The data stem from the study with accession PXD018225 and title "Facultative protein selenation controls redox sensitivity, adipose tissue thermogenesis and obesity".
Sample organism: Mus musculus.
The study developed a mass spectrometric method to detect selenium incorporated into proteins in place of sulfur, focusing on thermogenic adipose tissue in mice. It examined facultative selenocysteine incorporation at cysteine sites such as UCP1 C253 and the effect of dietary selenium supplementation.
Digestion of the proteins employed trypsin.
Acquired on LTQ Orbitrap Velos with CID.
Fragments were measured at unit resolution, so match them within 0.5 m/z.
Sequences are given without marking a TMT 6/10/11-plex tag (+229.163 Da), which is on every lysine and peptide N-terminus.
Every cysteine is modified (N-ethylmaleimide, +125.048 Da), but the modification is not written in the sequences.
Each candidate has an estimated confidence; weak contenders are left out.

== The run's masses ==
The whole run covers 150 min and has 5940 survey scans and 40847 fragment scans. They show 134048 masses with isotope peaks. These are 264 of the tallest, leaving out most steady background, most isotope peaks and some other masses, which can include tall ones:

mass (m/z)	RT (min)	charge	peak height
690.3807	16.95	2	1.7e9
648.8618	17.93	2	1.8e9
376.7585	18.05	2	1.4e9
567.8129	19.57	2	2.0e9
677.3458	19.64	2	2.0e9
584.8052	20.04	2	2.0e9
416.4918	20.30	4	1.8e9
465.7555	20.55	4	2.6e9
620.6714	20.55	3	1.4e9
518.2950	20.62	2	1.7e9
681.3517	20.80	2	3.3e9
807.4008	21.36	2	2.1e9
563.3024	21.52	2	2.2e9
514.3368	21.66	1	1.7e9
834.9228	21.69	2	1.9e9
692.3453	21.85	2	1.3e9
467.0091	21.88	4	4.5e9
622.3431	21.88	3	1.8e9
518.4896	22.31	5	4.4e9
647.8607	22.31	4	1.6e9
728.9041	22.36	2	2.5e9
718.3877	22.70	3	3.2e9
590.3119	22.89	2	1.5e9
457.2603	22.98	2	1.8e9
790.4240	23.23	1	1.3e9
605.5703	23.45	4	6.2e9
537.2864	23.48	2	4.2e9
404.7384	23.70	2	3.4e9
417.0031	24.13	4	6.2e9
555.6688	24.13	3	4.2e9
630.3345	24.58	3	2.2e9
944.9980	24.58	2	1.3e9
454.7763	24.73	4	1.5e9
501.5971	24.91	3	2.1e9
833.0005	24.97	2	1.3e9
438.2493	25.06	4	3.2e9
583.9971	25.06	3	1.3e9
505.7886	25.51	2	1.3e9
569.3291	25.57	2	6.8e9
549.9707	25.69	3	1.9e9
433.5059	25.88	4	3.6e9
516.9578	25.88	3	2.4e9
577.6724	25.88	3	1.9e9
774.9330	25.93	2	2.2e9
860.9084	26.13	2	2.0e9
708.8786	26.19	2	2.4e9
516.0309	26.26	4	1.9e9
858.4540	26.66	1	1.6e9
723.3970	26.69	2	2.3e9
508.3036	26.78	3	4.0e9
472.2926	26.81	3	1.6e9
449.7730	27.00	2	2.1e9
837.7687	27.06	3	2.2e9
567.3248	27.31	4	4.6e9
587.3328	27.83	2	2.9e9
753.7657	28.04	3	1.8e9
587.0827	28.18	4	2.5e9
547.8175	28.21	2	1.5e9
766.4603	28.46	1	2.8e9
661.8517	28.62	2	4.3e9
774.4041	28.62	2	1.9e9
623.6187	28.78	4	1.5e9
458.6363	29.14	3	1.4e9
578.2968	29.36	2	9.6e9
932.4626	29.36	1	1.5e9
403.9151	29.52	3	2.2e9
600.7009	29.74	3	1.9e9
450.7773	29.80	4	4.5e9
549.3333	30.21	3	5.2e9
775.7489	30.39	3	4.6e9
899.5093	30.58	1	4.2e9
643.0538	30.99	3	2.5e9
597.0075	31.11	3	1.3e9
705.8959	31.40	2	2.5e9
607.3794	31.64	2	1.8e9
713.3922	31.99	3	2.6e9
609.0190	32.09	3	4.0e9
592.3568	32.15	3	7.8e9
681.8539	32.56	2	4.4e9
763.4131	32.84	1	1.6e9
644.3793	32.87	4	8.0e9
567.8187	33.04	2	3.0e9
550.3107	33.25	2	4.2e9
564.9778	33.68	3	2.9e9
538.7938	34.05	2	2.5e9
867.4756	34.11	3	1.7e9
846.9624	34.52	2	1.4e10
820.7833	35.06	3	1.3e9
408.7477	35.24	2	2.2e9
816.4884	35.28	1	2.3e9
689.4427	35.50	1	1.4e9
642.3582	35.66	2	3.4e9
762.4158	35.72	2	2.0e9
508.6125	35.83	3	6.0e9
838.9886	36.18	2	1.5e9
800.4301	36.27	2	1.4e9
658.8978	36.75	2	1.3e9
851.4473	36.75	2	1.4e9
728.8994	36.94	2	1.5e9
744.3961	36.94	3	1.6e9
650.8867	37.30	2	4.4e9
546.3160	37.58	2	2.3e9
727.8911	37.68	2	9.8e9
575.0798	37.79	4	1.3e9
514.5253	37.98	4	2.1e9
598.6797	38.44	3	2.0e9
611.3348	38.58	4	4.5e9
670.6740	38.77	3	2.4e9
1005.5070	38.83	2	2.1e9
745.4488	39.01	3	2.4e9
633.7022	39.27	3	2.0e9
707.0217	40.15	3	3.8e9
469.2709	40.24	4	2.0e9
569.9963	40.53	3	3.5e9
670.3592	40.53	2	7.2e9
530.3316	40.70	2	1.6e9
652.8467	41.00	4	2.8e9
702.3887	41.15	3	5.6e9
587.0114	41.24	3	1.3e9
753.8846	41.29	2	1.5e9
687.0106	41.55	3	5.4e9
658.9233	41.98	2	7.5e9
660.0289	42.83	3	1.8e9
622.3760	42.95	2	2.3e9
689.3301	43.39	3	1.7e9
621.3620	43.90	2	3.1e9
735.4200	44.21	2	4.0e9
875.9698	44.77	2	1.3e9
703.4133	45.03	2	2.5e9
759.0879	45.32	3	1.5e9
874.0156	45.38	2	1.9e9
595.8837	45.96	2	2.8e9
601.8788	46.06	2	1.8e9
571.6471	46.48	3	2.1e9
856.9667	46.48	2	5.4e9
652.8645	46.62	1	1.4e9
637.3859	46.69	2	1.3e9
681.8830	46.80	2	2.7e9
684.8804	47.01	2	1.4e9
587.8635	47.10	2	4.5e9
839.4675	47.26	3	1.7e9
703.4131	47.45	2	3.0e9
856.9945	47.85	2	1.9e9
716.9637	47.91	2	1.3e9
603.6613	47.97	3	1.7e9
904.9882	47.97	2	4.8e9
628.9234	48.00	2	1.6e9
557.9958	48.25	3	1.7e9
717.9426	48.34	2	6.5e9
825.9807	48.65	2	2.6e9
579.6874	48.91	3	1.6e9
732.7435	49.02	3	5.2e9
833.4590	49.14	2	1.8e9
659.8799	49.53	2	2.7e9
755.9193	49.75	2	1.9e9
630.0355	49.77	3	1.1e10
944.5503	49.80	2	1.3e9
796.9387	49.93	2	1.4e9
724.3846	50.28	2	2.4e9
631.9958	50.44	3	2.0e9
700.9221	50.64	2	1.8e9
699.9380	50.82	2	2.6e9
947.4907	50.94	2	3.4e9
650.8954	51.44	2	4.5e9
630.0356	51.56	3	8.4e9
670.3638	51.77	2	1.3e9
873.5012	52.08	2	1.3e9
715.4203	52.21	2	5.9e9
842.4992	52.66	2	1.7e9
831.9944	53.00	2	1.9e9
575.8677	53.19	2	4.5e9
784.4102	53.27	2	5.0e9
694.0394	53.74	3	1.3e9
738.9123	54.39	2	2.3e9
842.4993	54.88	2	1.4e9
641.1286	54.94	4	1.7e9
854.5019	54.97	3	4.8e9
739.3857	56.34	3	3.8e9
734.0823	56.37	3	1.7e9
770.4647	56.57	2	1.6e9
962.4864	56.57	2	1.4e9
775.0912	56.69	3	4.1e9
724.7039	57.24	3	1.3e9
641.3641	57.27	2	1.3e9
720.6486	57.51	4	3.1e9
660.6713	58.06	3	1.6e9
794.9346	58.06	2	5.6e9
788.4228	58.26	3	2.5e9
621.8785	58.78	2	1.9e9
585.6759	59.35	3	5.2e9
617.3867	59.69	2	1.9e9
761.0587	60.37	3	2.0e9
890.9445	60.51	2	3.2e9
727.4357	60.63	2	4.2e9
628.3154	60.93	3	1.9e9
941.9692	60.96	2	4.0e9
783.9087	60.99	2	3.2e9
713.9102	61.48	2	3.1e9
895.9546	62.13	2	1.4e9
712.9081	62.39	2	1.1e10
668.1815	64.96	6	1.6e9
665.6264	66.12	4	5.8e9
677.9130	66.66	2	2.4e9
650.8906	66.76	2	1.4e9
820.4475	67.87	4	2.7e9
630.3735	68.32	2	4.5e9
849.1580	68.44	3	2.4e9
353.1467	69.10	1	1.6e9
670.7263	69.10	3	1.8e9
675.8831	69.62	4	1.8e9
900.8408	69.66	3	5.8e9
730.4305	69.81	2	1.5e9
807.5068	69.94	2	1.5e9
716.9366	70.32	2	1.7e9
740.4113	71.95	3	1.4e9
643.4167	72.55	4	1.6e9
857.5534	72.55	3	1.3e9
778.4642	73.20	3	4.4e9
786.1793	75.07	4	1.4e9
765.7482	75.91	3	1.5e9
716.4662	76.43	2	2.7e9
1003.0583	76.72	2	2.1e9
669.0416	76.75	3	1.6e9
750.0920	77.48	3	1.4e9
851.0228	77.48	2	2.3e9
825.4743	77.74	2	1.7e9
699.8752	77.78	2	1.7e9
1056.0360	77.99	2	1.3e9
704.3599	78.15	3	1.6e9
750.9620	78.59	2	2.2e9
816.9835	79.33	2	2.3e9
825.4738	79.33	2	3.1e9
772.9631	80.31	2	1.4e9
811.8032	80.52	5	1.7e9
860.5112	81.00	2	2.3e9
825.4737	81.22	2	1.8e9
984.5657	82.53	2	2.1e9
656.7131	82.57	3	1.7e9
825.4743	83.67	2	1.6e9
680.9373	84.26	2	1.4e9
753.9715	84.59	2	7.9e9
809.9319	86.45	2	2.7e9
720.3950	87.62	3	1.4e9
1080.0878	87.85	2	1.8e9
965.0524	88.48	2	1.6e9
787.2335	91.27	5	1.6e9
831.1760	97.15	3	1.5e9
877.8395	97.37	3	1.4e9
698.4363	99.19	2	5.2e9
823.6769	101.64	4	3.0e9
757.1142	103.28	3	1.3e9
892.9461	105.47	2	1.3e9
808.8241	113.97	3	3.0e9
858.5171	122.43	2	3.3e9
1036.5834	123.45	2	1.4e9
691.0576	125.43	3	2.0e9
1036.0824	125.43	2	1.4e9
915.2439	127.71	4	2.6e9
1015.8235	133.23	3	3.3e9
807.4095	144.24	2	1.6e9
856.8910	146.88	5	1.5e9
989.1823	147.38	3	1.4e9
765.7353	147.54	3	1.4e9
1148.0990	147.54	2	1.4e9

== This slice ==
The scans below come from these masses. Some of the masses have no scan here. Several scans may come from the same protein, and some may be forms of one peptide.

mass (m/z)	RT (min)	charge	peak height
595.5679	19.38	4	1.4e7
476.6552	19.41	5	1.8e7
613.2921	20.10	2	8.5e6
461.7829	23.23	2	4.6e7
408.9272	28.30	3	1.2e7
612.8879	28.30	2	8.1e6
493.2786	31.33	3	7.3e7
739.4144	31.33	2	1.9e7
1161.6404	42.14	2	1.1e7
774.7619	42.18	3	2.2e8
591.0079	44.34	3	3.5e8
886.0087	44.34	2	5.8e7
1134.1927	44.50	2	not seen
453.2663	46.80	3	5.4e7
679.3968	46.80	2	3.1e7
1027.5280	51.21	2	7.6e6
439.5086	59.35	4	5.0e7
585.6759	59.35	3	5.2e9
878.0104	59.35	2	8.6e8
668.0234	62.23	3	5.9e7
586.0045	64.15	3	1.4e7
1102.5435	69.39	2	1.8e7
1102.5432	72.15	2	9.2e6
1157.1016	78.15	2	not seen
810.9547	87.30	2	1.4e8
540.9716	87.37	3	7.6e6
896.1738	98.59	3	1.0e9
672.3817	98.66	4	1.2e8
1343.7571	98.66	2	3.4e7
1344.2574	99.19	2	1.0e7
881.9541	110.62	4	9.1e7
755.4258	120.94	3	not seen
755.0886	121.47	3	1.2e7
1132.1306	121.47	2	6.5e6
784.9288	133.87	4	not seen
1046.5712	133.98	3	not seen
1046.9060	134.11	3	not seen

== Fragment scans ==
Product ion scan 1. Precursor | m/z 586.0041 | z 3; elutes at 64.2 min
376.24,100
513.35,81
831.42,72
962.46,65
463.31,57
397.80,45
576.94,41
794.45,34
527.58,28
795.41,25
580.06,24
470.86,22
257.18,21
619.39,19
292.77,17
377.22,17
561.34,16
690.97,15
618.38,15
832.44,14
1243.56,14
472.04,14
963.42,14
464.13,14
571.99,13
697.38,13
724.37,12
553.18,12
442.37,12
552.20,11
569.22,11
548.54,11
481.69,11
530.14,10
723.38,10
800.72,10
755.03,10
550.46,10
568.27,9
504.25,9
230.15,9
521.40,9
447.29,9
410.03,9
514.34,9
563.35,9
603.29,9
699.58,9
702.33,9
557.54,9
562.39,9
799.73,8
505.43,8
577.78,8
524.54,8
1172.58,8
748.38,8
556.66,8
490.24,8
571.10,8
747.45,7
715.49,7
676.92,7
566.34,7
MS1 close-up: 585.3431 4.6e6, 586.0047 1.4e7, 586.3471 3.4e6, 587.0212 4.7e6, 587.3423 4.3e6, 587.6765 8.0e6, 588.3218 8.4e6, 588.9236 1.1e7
Top candidate: LQ(+0.98)MVEMPLAHK [fairly high]
Source protein: Serpin H1 (Serpinh1, P19324)
Peaks accounted for: 376.24 -> y1; 513.35 -> y2; 831.42 -> b5; 962.46 -> b6; 463.31 -> y6^2+; 397.80 -> y5^2+; 794.45 -> y5; 580.06 -> parent-18^3+; 257.18 -> y2^2+; 292.77 -> y3^2+; 377.22 -> y1 13C; 690.97 -> b10^2+; 832.44 -> b5 13C; 1243.56 -> b9; 963.42 -> b6 13C; 697.38 -> y4; 481.69 -> b6^2+; 530.14 -> b7^2+; 521.40 -> b7-18^2+; 514.34 -> y2 13C; 603.29 -> b3; 702.33 -> b4; 1172.58 -> b8; 566.34 -> y3-18

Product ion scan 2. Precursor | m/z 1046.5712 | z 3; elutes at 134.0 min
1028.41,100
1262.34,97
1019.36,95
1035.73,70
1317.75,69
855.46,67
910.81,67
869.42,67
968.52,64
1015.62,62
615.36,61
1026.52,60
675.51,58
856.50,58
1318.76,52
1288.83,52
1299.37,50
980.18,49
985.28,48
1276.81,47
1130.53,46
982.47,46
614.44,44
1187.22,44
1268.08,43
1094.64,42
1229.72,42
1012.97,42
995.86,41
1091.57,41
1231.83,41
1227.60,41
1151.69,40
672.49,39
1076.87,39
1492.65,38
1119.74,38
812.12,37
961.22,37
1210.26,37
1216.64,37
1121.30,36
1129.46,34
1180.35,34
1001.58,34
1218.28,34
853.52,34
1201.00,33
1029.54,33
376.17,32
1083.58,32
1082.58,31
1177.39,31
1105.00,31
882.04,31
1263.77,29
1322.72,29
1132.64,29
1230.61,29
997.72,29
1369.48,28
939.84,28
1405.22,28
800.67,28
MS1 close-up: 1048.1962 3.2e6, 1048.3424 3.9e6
Top candidate: VAVDGLALNFYEGQITSFLGHNGAGK via the M+1 peak [high]
Source protein: Phospholipid-transporting ATPase ABCA1 (Abca1, P41233)
Peaks accounted for: 1028.41 -> y17^2+; 1262.34 -> y22^2+; 1317.75 -> y11; 855.46 -> b7; 869.42 -> y7; 968.52 -> b8; 1318.76 -> y11 13C; 1288.83 -> b22^2+; 982.47 -> y8; 1229.72 -> b10; 1231.83 -> b21^2+; 961.22 -> b16^2+; 1216.64 -> y10; 1129.46 -> y9; 376.17 -> y1; 1082.58 -> b9; 1177.39 -> y20^2+; 1132.64 -> y19-18^2+; 1230.61 -> b10 13C; 1369.48 -> y24^2+; 1405.22 -> y25^2+

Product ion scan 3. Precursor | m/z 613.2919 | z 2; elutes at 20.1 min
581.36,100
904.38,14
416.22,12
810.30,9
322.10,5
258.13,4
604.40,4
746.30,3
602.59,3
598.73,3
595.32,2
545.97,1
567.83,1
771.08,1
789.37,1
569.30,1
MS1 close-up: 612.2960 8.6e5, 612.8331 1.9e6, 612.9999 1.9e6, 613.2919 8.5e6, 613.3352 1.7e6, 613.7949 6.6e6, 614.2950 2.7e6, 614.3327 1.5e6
Top candidate: ADPFEDM(+15.99)R [fairly high]
Source protein: Phospholipid-transporting ATPase ABCA1 (Abca1, P41233)
Peaks accounted for: 904.38 -> b6; 416.22 -> b2; 810.30 -> y6; 322.10 -> y2; 604.40 -> parent-18^2+; 789.37 -> b5

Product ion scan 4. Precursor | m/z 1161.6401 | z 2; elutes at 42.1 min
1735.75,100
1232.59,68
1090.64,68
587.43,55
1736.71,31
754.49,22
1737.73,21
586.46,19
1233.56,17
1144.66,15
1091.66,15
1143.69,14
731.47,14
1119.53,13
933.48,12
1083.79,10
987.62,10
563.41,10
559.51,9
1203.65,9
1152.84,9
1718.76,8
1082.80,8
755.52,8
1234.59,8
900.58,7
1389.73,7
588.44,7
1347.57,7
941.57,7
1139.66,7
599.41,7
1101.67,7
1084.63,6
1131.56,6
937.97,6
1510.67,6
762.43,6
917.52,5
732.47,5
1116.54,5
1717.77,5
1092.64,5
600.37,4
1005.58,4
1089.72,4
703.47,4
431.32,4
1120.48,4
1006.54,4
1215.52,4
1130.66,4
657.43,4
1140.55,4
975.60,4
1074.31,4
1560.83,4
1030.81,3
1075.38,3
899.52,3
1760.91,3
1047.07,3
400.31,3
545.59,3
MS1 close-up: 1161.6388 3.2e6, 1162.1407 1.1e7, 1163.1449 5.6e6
Top candidate: KPQYDIWGNTVNVSSR [high]
Source protein: Adenylate cyclase type 6 (Adcy6, Q01341)
Peaks accounted for: 1735.75 -> y15; 1232.59 -> y11; 1090.64 -> b5; 587.43 -> b1; 1736.71 -> y15 13C; 1233.56 -> y11 13C; 1091.66 -> b5 13C; 1119.53 -> y10; 933.48 -> y9; 987.62 -> b13^2+; 559.51 -> a1; 1203.65 -> b6; 1152.84 -> parent-18^2+; 1718.76 -> y15-17; 1389.73 -> b7; 588.44 -> b1 13C; 1347.57 -> y12; 1101.67 -> y10-18; 937.97 -> b12^2+; 1510.67 -> y13; 762.43 -> y7; 1717.77 -> y15-18; 1120.48 -> y10 13C; 1215.52 -> y11-17; 975.60 -> b4; 1560.83 -> b9; 1760.91 -> b11

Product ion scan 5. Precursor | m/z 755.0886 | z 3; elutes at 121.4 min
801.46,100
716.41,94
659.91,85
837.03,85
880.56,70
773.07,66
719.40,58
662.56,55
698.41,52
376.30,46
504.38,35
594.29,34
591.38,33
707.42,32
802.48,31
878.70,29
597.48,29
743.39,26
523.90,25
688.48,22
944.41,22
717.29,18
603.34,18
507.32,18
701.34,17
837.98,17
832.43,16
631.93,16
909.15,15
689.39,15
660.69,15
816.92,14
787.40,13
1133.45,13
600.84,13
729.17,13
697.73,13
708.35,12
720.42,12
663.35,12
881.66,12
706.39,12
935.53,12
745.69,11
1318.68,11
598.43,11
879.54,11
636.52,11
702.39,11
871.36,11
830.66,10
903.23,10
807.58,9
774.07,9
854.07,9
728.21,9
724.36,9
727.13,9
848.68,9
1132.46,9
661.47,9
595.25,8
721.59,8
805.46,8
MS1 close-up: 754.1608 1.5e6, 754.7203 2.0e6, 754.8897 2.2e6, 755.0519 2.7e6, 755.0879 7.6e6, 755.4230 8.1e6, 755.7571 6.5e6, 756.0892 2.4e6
Top candidate: EQCIETFLILGASQK [high]
Source protein: Adenylate cyclase type 6 (Adcy6, Q01341)
Peaks accounted for: 801.46 -> b11^2+; 716.41 -> b9^2+; 659.91 -> b8^2+; 837.03 -> b12^2+; 880.56 -> b13^2+; 773.07 -> b10^2+; 719.40 -> y5; 662.56 -> y4; 376.30 -> y1; 504.38 -> y2; 594.29 -> b7-18^2+; 591.38 -> y3; 707.42 -> b9-18^2+; 603.34 -> b7^2+ or y9^2+; 832.43 -> y6; 720.42 -> y5 13C; 935.53 -> b14-18^2+; 1318.68 -> b8

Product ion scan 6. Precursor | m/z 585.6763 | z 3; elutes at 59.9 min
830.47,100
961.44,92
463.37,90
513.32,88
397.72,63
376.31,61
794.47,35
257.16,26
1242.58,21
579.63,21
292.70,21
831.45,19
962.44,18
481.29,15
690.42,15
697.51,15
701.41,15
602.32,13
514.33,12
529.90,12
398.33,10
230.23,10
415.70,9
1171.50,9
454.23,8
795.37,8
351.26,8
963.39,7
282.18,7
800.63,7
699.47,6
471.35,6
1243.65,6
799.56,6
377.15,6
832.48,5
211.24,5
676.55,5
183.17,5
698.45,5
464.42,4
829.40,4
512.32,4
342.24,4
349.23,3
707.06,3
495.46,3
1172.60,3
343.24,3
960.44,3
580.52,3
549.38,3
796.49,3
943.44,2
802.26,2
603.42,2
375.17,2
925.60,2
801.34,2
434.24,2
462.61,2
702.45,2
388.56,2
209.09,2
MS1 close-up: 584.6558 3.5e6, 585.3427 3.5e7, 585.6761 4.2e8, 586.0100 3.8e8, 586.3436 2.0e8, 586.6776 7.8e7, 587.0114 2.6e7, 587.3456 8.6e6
Compared with scan 1, this peptide measures about 0.98 Da lighter. The peaks in common include that scan's y1, y2, y2^2+, y3^2+, y4, y5, y5^2+ and y6^2+.
Top candidate: LQMVEMPLAHK [high]
Source protein: Serpin H1 (Serpinh1, P19324)
Peaks accounted for: 830.47 -> b5; 961.44 -> b6; 463.37 -> y6^2+; 513.32 -> y2; 397.72 -> y5^2+; 376.31 -> y1; 794.47 -> y5; 257.16 -> y2^2+; 1242.58 -> b9; 579.63 -> parent-18^3+; 292.70 -> y3^2+; 831.45 -> b5 13C; 962.44 -> b6 13C; 481.29 -> b6^2+; 690.42 -> b10^2+; 697.51 -> y4; 701.41 -> b4; 602.32 -> b3; 514.33 -> y2 13C; 529.90 -> b7^2+; 415.70 -> b5^2+; 1171.50 -> b8; 795.37 -> y5 13C; 471.35 -> b2; 1243.65 -> b9 13C; 377.15 -> y1 13C; 698.45 -> y4 13C; 349.23 -> y4^2+; 707.06 -> y10^2+; 1172.60 -> b8 13C; 343.24 -> b1; 943.44 -> b6-18; 603.42 -> b3 13C; 925.60 -> y6; 702.45 -> b4 13C

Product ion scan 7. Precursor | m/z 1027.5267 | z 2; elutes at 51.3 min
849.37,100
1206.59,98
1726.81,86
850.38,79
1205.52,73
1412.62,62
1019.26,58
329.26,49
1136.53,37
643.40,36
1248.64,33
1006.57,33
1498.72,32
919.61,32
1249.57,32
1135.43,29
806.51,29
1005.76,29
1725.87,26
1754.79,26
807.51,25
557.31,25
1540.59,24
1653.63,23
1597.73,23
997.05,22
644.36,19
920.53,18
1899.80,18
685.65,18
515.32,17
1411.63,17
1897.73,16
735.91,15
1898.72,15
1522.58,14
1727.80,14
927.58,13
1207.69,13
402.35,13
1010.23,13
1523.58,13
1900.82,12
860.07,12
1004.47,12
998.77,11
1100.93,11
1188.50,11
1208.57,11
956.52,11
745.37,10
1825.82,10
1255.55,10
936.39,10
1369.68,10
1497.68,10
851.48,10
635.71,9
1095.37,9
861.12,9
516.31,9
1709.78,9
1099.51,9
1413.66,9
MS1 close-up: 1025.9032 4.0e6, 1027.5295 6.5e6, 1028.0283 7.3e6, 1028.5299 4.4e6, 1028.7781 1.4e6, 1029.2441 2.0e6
Top candidate: ATLQYLNGDYEVEPGR [high]
Source protein: Adenylate cyclase type 6 (Adcy6, Q01341)
Peaks accounted for: 849.37 -> y7; 1205.52 -> b9; 329.26 -> y3; 643.40 -> b4; 1248.64 -> y11; 919.61 -> b6; 1249.57 -> y11 13C; 1135.43 -> y10; 806.51 -> b5; 1725.87 -> b13; 557.31 -> y5; 644.36 -> b4 13C; 920.53 -> b6 13C; 515.32 -> b3; 1411.63 -> y12; 402.35 -> b2; 1004.47 -> y9-17; 1497.68 -> b11

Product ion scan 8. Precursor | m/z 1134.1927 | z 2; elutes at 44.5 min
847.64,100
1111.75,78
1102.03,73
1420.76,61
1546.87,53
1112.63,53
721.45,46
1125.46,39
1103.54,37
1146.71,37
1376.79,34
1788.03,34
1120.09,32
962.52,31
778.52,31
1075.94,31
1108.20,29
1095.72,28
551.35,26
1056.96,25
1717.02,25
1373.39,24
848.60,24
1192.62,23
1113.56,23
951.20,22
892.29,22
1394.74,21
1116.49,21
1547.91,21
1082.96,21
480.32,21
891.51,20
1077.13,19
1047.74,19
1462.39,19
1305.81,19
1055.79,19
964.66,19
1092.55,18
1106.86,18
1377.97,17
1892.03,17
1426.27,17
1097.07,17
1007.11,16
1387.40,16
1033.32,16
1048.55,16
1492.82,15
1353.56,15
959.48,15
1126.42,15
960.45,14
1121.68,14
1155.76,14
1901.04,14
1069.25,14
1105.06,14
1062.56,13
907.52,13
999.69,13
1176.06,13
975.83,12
Top candidate: HLAGLGLTEAIDKNK [high]
Source protein: Serpin H1 (Serpinh1, P19324)
Peaks accounted for: 847.64 -> y3; 1420.76 -> b12; 1546.87 -> y10; 721.45 -> b5; 1125.46 -> parent-18^2+; 1103.54 -> b9-18; 1146.71 -> y6; 1376.79 -> y8; 1788.03 -> y13; 962.52 -> y4; 778.52 -> b6; 551.35 -> b3; 1717.02 -> y12; 848.60 -> y3 13C; 1192.62 -> b10; 951.20 -> y14^2+; 1547.91 -> y10 13C; 480.32 -> b2; 891.51 -> b7; 1305.81 -> b11; 1377.97 -> y8 13C; 1892.03 -> b14; 1121.68 -> b9; 1901.04 -> y14

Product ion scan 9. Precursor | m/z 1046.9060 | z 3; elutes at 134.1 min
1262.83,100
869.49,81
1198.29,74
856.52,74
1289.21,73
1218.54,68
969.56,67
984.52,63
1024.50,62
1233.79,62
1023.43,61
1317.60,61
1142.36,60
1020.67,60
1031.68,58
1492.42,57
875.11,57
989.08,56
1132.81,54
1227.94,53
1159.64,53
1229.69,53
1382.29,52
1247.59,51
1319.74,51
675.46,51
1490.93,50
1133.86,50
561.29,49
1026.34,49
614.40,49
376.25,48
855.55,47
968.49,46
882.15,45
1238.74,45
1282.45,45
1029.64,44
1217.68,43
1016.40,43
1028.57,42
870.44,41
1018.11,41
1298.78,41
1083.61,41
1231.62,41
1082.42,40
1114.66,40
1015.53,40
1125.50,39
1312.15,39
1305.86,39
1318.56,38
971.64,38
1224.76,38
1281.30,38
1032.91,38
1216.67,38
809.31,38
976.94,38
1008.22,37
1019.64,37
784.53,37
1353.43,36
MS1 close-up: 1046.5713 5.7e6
Top candidate: VAVDGLALNFYEGQITSFLGHN(+0.98)GAGK via the M+1 peak [low]; or VAVDGLALNFYEGQITSFLGHNGAGK via the M+2 peak [low]
Deamidation and a 13C precursor both add about 1 Da.
Source protein: Phospholipid-transporting ATPase ABCA1 (Abca1, P41233)
Peaks accounted for under the best match: 1262.83 -> y22^2+; 1289.21 -> b22^2+; 1317.60 -> b23^2+; 1142.36 -> y19^2+; 1229.69 -> b10; 561.29 -> y4; 614.40 -> b4; 376.25 -> y1; 855.55 -> b7; 968.49 -> b8; 1217.68 -> y10; 1028.57 -> y17^2+; 1231.62 -> b21^2+; 809.31 -> y14^2+; 784.53 -> b6; 1353.43 -> b24^2+

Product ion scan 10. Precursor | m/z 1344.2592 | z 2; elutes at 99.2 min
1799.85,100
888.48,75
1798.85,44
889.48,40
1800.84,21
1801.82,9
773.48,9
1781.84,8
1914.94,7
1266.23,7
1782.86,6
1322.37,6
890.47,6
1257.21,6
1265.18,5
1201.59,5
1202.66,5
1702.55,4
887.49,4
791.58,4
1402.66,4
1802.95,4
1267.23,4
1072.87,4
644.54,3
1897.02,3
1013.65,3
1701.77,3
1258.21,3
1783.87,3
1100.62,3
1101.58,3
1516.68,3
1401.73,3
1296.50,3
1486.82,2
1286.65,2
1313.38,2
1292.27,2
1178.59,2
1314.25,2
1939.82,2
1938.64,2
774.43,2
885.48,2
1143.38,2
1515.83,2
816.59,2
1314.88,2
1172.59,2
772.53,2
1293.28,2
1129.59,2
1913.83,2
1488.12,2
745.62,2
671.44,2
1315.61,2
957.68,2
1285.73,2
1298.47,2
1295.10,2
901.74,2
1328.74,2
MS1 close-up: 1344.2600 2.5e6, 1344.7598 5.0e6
Top candidate: GKEDPWNSITSGALTGAILAAR via the M+1 peak [fairly high]
Source protein: Mitochondrial import inner membrane translocase subunit Tim17-A (Timm17a, Q9Z0V8)
Peaks accounted for: 888.48 -> b4; 1798.85 -> y18; 889.48 -> b4 13C; 773.48 -> b3; 1781.84 -> y18-17; 1914.94 -> b14; 1782.86 -> y18-17 13C; 1201.59 -> y13; 1202.66 -> y13 13C; 1701.77 -> y17; 1100.62 -> y12; 1401.73 -> y15; 774.43 -> b3 13C; 885.48 -> y9; 1515.83 -> y16

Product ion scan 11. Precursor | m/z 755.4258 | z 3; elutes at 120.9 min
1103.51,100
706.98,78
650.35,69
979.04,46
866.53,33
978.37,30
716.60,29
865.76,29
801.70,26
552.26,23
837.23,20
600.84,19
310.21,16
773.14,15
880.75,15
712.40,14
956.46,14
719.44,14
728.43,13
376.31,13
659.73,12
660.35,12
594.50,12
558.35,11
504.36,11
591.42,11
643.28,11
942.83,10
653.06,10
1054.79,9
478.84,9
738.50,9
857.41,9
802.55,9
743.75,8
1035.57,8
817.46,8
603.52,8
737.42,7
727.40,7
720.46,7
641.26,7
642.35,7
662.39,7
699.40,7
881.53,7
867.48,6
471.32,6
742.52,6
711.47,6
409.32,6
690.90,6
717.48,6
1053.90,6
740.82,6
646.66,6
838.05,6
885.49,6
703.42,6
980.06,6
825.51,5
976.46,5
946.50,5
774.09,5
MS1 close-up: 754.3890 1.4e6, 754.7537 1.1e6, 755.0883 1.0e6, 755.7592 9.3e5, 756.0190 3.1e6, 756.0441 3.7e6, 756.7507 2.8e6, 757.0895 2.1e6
Top candidate: EQCIETFLILGASQK via the M+1 peak [fairly high]
Source protein: Adenylate cyclase type 6 (Adcy6, Q01341)
Peaks accounted for: 716.60 -> b9^2+; 801.70 -> b11^2+; 837.23 -> b12^2+; 773.14 -> b10^2+; 719.44 -> y5; 376.31 -> y1; 659.73 -> b8^2+; 594.50 -> b7-18^2+ or y9-18^2+; 504.36 -> y2; 591.42 -> y3; 720.46 -> y5 13C; 662.39 -> y4

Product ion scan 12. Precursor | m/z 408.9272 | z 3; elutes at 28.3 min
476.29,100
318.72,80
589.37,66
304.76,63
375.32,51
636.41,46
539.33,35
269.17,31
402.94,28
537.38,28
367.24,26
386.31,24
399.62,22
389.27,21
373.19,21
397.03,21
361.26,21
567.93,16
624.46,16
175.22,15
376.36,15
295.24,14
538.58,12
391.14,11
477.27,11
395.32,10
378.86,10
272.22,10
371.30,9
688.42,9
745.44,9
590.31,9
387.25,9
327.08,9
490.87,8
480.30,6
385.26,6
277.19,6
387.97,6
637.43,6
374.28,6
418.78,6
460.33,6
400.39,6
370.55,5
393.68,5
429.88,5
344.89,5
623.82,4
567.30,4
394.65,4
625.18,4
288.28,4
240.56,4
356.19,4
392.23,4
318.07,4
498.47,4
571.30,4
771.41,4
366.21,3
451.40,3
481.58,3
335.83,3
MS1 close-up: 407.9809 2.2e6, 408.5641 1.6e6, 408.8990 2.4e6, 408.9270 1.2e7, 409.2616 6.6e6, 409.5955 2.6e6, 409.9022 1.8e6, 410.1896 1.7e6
Top candidate: HLGVLSTLR [high]
Source protein: Solute carrier family 25 member 16 (Slc25a16, Q8C0K5)
Peaks accounted for: 476.29 -> y4; 318.72 -> b4^2+; 589.37 -> y5; 375.32 -> b5^2+; 636.41 -> b4; 269.17 -> b3^2+; 402.94 -> parent-18^3+; 537.38 -> b3; 367.24 -> b1; 389.27 -> y3; 373.19 -> y7^2+; 175.22 -> y1; 295.24 -> y5^2+; 477.27 -> y4 13C; 371.30 -> y3-18; 688.42 -> y6; 745.44 -> y7; 590.31 -> y5 13C; 480.30 -> b2; 637.43 -> b4 13C; 418.78 -> b6^2+; 429.88 -> y8^2+; 344.89 -> y6^2+; 288.28 -> y2

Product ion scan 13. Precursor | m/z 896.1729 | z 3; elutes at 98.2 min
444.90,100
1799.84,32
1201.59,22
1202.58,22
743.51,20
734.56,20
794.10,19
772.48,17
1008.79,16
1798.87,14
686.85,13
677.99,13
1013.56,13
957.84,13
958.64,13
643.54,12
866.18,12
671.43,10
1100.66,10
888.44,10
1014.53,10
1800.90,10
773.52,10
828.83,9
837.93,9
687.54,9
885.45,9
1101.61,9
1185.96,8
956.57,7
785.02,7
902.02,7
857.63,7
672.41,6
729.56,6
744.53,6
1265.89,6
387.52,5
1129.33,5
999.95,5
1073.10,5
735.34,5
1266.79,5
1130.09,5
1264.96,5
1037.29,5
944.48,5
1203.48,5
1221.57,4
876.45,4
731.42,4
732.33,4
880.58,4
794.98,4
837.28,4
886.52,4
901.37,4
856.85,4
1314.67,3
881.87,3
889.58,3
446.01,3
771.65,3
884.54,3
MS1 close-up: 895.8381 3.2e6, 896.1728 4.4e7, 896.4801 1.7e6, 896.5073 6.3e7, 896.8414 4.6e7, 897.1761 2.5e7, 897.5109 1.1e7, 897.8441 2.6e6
Top candidate: GKEDPWNSITSGALTGAILAAR [high]
Source protein: Mitochondrial import inner membrane translocase subunit Tim17-A (Timm17a, Q9Z0V8)
Peaks accounted for: 444.90 -> b4^2+; 1201.59 -> y13; 743.51 -> b9^2+; 734.56 -> b9-18^2+; 794.10 -> b10^2+; 772.48 -> y8; 1008.79 -> b15^2+; 1798.87 -> y18; 686.85 -> b8^2+; 677.99 -> b8-18^2+; 1013.56 -> y11; 957.84 -> y19^2+ or b14^2+; 643.54 -> b7^2+; 866.18 -> b12^2+; 671.43 -> y7; 1100.66 -> y12; 888.44 -> b4; 1014.53 -> y11 13C; 828.83 -> b11-18^2+ or b11-17^2+; 837.93 -> b11^2+; 885.45 -> y9; 1101.61 -> y12 13C; 956.57 -> y10; 1129.33 -> b18^2+; 1037.29 -> b16^2+; 886.52 -> y9 13C; 901.37 -> b13^2+; 1314.67 -> y14; 889.58 -> b4 13C

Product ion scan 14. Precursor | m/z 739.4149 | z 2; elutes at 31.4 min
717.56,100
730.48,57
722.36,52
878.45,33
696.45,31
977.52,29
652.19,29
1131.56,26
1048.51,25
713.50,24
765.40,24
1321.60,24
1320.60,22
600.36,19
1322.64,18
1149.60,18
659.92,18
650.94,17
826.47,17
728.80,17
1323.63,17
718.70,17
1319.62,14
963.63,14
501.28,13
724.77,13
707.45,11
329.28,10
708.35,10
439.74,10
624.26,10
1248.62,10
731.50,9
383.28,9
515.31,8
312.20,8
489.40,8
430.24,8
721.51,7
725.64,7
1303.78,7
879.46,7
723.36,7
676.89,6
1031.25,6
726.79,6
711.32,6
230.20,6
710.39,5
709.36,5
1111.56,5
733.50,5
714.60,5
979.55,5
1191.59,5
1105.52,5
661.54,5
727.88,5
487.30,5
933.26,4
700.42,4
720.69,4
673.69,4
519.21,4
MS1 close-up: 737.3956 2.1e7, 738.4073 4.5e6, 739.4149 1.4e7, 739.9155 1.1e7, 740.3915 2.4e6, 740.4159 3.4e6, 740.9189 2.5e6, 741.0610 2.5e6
Top candidate: GCHLLVATPGR [high]
Source protein: ATP-dependent RNA helicase DDX3X (Ddx3x, Q62167) (or a close relative)
Peaks accounted for: 730.48 -> parent-18^2+; 878.45 -> b5; 696.45 -> y7-17; 977.52 -> b6; 652.19 -> b3; 1131.56 -> b8-18; 1048.51 -> b7; 713.50 -> y7; 765.40 -> b4; 600.36 -> y6; 1149.60 -> b8; 826.47 -> y8; 963.63 -> y9; 501.28 -> y5; 329.28 -> y3; 439.74 -> b5^2+; 624.26 -> a3; 515.31 -> b2; 312.20 -> y3-17; 489.40 -> b6^2+; 430.24 -> y4; 1303.78 -> b10; 879.46 -> b5 13C; 714.60 -> y7 13C; 1191.59 -> y10; 487.30 -> a2

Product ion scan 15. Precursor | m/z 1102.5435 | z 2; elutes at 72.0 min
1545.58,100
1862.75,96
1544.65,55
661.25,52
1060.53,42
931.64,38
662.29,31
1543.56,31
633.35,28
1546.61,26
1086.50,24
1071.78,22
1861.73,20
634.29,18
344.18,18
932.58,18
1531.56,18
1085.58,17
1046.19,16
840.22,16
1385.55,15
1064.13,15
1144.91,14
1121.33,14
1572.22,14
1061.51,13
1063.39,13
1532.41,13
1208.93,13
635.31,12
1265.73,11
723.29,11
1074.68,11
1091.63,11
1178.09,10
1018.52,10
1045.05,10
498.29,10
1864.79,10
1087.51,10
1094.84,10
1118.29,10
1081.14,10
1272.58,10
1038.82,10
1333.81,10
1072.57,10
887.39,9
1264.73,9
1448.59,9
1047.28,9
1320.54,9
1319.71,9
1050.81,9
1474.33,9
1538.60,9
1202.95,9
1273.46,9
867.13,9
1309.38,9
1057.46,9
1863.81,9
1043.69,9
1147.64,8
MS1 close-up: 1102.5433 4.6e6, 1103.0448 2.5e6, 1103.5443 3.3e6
Top candidate: NPGYPQSEGLLGECMVR [fairly high]
Source protein: Endophilin-A2 (Sh3gl1, Q62419)
Peaks accounted for: 661.25 -> b4; 1543.56 -> y13; 633.35 -> y4 or a4; 344.18 -> b1; 1085.58 -> y9-17 or b8-17; 1385.55 -> b11; 498.29 -> b3; 1272.58 -> b10; 1273.46 -> b10 13C

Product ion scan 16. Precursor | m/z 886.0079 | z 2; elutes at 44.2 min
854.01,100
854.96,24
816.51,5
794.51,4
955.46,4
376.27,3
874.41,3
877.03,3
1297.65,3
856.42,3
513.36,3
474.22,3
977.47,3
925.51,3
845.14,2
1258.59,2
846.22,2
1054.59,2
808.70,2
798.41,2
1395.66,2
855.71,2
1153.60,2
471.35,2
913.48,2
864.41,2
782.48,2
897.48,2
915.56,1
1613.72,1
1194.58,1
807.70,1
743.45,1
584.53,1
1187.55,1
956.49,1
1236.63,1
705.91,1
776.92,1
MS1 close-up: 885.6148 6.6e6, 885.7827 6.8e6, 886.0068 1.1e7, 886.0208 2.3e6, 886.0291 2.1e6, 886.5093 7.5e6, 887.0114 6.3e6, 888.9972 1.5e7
Relative to scan 6, the neutral mass is about 15.99 Da heavier. Shared peaks include that scan's y1, y2, y5 and y6. Moved by the same mass: scan 6's b6 to 977.47, b9 to 1258.59.
Top candidate: LQM(+15.99)VEMPLAHK [fairly high]
Source protein: Serpin H1 (Serpinh1, P19324)
Peaks accounted for: 794.51 -> y5; 376.27 -> y1; 877.03 -> parent-18^2+; 513.36 -> y2; 977.47 -> b6; 925.51 -> y6; 1258.59 -> b9; 1054.59 -> y7; 1395.66 -> b10

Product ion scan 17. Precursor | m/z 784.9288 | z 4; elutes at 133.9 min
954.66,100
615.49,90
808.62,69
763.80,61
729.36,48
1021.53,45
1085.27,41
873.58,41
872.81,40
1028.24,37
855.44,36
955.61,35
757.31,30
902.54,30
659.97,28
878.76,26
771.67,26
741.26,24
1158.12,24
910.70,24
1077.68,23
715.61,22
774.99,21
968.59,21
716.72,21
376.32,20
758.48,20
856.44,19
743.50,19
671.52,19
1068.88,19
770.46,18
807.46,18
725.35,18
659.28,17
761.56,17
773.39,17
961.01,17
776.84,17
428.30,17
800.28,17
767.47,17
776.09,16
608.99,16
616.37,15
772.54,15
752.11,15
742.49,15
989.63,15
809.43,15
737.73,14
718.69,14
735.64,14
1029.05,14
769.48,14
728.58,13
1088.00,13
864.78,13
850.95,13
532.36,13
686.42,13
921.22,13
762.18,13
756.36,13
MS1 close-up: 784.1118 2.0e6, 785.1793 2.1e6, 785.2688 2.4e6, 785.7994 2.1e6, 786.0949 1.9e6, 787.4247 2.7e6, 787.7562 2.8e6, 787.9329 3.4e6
Top candidate: VAVDGLALNFYEGQITSFLGHNGAGK [fairly high]
Source protein: Phospholipid-transporting ATPase ABCA1 (Abca1, P41233)
Peaks accounted for: 954.66 -> y16^2+; 808.62 -> y14^2+; 1085.27 -> y18^2+; 872.81 -> y15^2+; 1028.24 -> y17^2+; 855.44 -> b7; 910.70 -> b15^2+; 968.59 -> b8; 376.32 -> y1; 856.44 -> b7 13C; 671.52 -> b5; 761.56 -> y19^3+ or b12^2+; 961.01 -> b16^2+; 608.99 -> y10^2+

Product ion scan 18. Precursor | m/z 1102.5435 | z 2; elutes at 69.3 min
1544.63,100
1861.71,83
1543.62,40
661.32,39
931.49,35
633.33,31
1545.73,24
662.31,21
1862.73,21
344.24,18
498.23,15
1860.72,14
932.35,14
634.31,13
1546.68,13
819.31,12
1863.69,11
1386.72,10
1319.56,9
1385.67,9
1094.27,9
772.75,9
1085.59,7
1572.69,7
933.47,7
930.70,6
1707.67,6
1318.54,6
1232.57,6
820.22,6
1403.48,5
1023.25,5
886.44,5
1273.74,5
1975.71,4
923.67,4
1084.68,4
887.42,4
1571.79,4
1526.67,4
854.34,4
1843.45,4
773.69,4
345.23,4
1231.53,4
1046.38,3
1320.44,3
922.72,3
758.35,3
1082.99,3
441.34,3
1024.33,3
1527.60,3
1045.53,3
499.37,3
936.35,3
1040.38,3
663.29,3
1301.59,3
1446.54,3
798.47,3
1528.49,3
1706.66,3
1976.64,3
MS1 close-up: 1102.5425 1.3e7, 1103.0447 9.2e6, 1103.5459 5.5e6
Same precursor as scan 15, but 3 min earlier. The peaks in common include scan 15's b1, b3, b4, b11 and y13.
Top candidate: NPGYPQSEGLLGECMVR [high]
Source protein: Endophilin-A2 (Sh3gl1, Q62419)
Peaks accounted for: 1543.62 -> y13; 661.32 -> b4; 633.33 -> y4; 662.31 -> b4 13C; 344.24 -> b1; 498.23 -> b3; 1860.72 -> y16; 932.35 -> y7; 634.31 -> y4 13C; 819.31 -> y6; 1385.67 -> b11; 1094.27 -> parent-17^2+; 772.75 -> y13^2+; 933.47 -> y7 13C; 1318.54 -> y11; 820.22 -> y6 13C; 886.44 -> b6; 1571.79 -> b13; 1526.67 -> y13-17; 1231.53 -> y10; 758.35 -> b5; 441.34 -> b2; 1527.60 -> y13-17 13C; 1045.53 -> y8; 499.37 -> b3 13C; 1301.59 -> y11-17; 1446.54 -> y12; 1706.66 -> y14

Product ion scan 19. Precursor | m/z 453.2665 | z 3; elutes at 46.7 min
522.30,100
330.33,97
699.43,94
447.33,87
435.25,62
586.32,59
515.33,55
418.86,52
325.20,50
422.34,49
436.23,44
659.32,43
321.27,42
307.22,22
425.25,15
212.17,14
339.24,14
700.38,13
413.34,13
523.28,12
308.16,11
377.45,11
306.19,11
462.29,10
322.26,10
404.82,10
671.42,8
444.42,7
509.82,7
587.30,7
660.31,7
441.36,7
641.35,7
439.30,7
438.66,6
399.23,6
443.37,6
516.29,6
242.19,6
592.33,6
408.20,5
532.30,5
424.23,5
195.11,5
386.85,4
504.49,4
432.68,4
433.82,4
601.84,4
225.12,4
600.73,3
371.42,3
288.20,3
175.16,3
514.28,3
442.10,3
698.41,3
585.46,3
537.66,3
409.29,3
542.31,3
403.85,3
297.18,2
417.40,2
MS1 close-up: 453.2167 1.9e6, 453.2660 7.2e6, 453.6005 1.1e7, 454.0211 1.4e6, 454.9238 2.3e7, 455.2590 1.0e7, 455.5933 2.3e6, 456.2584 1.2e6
Top candidate: GIDAIHSIFR [high]
Source protein: Bridge-like lipid transfer protein family member 3B (Bltp3b, A2RSJ4)
Peaks accounted for: 522.30 -> y4; 330.33 -> y5^2+; 699.43 -> b5; 447.33 -> parent-18^3+; 435.25 -> y3; 586.32 -> b4; 515.33 -> b3; 418.86 -> b6^2+; 422.34 -> y7^2+; 659.32 -> y5; 700.38 -> b5 13C; 413.34 -> y7-18^2+; 523.28 -> y4 13C; 462.29 -> b7^2+; 587.30 -> b4 13C; 660.31 -> y5 13C; 516.29 -> b3 13C; 592.33 -> b9^2+; 386.85 -> y6^2+; 175.16 -> y1

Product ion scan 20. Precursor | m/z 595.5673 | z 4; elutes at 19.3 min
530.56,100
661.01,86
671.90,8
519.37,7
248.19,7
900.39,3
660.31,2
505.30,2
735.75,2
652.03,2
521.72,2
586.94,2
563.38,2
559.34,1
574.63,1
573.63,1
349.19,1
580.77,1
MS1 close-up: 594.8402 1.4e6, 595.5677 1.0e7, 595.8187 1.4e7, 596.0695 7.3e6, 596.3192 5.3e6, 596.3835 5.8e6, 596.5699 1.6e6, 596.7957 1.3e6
Top candidate: NNWQGAHPADPGNRPHLIR [fairly high]
Source protein: Myelin basic protein (Mbp, P04370)
Peaks accounted for: 530.56 -> y9^2+; 661.01 -> b10^2+; 671.90 -> y12^2+; 519.37 -> b7^2+; 900.39 -> b6

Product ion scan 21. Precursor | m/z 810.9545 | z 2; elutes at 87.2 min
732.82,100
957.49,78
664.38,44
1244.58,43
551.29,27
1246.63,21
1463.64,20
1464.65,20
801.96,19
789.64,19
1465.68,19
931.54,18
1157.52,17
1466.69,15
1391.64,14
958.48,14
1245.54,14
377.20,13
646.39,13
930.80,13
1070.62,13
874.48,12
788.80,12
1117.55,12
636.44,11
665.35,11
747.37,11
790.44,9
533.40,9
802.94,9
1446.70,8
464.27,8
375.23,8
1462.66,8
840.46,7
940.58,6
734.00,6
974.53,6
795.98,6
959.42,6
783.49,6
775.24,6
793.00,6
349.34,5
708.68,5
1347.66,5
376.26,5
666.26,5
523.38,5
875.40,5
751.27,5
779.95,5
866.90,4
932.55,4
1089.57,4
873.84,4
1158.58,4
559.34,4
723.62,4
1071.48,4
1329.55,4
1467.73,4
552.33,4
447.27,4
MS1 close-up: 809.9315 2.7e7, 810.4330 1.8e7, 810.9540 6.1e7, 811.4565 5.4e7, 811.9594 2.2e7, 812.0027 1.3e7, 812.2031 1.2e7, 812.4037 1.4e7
Top candidate: FSSLPLGWETVR [high]
Source protein: Nicotinamide N-methyltransferase (Nnmt, O55239)
Peaks accounted for: 957.49 -> y8; 664.38 -> b4; 1244.58 -> y11; 551.29 -> b3; 1246.63 -> b9; 801.96 -> parent-18^2+; 931.54 -> b7; 1157.52 -> y10; 958.48 -> y8 13C; 1245.54 -> y11 13C; 377.20 -> b1; 646.39 -> b4-18; 1070.62 -> y9; 874.48 -> b6; 1117.55 -> b8; 636.44 -> a4; 665.35 -> b4 13C; 747.37 -> y6; 533.40 -> b3-18; 1446.70 -> b11; 464.27 -> b2; 375.23 -> y3; 349.34 -> a1; 1347.66 -> b10; 523.38 -> a3; 875.40 -> b6 13C; 932.55 -> b7 13C; 1089.57 -> a8; 1158.58 -> y10 13C; 1071.48 -> y9 13C; 552.33 -> b3 13C

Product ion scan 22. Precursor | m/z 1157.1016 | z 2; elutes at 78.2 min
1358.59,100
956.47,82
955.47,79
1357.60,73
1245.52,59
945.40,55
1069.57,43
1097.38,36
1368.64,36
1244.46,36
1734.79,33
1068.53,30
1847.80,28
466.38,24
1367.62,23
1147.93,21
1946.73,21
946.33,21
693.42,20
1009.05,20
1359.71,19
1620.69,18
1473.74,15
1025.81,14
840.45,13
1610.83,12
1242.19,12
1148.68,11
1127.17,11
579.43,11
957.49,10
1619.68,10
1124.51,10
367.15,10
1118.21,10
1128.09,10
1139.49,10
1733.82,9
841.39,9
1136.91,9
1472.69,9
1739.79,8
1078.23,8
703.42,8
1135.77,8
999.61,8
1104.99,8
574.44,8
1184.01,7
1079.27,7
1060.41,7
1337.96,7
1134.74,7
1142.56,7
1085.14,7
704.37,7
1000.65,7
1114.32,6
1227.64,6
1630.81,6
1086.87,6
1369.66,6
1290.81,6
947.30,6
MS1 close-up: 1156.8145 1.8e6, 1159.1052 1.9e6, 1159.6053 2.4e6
Top candidate: HVINFDLPSDIEEYVHR via the M+1 peak [fairly high]; or HVIN(+0.98)FDLPSDIEEYVHR [very low]
Deamidation and a 13C precursor both add about 1 Da.
Source protein: ATP-dependent RNA helicase DDX3X (Ddx3x, Q62167) (or a close relative)
Peaks accounted for under the best match: 955.47 -> b6; 1357.60 -> y11; 945.40 -> y7; 1069.57 -> b16^2+; 1244.46 -> y10; 1068.53 -> b7; 466.38 -> b2; 1367.62 -> b10; 946.33 -> y7 13C; 693.42 -> b4; 840.45 -> b5; 579.43 -> b3; 1619.68 -> y13; 367.15 -> b1; 1733.82 -> y14; 1472.69 -> y12; 703.42 -> y5; 1060.41 -> y8; 1227.64 -> y10-17

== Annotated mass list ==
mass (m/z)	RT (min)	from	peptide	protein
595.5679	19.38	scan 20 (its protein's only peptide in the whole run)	NNWQGAHPADPGNRPHLIR	Mbp (rests on one peptide)
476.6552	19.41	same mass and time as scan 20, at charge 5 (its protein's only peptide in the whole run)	NNWQGAHPADPGNRPHLIR	Mbp (rests on one peptide)
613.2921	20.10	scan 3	ADPFEDM(+15.99)R	Abca1
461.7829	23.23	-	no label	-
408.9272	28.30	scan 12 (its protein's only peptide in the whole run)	HLGVLSTLR	Slc25a16 (rests on one peptide)
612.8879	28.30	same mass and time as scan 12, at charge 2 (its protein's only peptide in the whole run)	HLGVLSTLR	Slc25a16 (rests on one peptide)
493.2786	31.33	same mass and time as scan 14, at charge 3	GCHLLVATPGR	Ddx3x (or a close relative)
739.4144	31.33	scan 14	GCHLLVATPGR	Ddx3x (or a close relative)
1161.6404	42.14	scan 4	KPQYDIWGNTVNVSSR	Adcy6
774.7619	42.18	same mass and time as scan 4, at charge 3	KPQYDIWGNTVNVSSR	Adcy6
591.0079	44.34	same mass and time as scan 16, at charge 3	LQM(+15.99)VEMPLAHK	Serpinh1
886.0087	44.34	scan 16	LQM(+15.99)VEMPLAHK	Serpinh1
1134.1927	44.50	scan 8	HLAGLGLTEAIDKNK	Serpinh1
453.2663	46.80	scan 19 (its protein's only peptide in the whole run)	GIDAIHSIFR	Bltp3b (rests on one peptide)
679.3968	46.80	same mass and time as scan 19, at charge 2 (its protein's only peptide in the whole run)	GIDAIHSIFR	Bltp3b (rests on one peptide)
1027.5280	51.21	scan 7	ATLQYLNGDYEVEPGR	Adcy6
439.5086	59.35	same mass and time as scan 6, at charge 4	LQMVEMPLAHK	Serpinh1
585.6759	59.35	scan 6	LQMVEMPLAHK	Serpinh1
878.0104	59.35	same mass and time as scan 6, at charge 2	LQMVEMPLAHK	Serpinh1
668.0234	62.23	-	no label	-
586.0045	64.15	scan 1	LQ(+0.98)MVEMPLAHK	Serpinh1
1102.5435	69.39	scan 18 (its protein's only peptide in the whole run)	NPGYPQSEGLLGECMVR	Sh3gl1 (rests on one peptide)
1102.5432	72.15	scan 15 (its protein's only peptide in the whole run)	NPGYPQSEGLLGECMVR	Sh3gl1 (rests on one peptide)
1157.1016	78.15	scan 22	HVINFDLPSDIEEYVHR via the M+1 peak	Ddx3x (or a close relative)
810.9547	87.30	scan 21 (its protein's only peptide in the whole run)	FSSLPLGWETVR	Nnmt (rests on one peptide)
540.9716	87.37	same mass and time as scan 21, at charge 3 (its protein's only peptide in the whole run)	FSSLPLGWETVR	Nnmt (rests on one peptide)
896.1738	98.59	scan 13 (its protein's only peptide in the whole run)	GKEDPWNSITSGALTGAILAAR	Timm17a (rests on one peptide)
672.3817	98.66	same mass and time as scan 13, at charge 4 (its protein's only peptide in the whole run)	GKEDPWNSITSGALTGAILAAR	Timm17a (rests on one peptide)
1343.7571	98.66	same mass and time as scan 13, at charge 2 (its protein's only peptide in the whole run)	GKEDPWNSITSGALTGAILAAR	Timm17a (rests on one peptide)
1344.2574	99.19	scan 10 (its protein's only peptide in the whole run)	GKEDPWNSITSGALTGAILAAR via the M+1 peak	Timm17a (rests on one peptide)
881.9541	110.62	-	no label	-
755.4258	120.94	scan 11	EQCIETFLILGASQK via the M+1 peak	Adcy6
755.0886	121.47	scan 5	EQCIETFLILGASQK	Adcy6
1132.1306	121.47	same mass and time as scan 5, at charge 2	EQCIETFLILGASQK	Adcy6
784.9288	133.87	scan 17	VAVDGLALNFYEGQITSFLGHNGAGK	Abca1
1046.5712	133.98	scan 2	VAVDGLALNFYEGQITSFLGHNGAGK via the M+1 peak	Abca1
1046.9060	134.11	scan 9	VAVDGLALNFYEGQITSFLGHN(+0.98)GAGK via the M+1 peak (uncertain)	Abca1

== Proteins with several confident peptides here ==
- Scans 1, 6, 8 and 16: 2 peptides of Serpin H1 (Serpinh1, P19324). These scans cover residues 252-262 and 319-333 of its 417 residues.
- Scans 2, 3, 9 and 17: 2 peptides of Phospholipid-transporting ATPase ABCA1 (Abca1, P41233). These scans cover residues 580-587 and 914-939 of its 2261 residues.
- Scans 4, 5, 7 and 11: 3 peptides of Adenylate cyclase type 6 (Adcy6, Q01341). These scans cover residues 516-531, 541-555 and 1098-1113 of its 1165 residues.
- Scans 14 and 22: 2 peptides of ATP-dependent RNA helicase DDX3X (Ddx3x, Q62167). These scans cover residues 316-326 and 512-528 of its 662 residues. Each could also come from a close relative.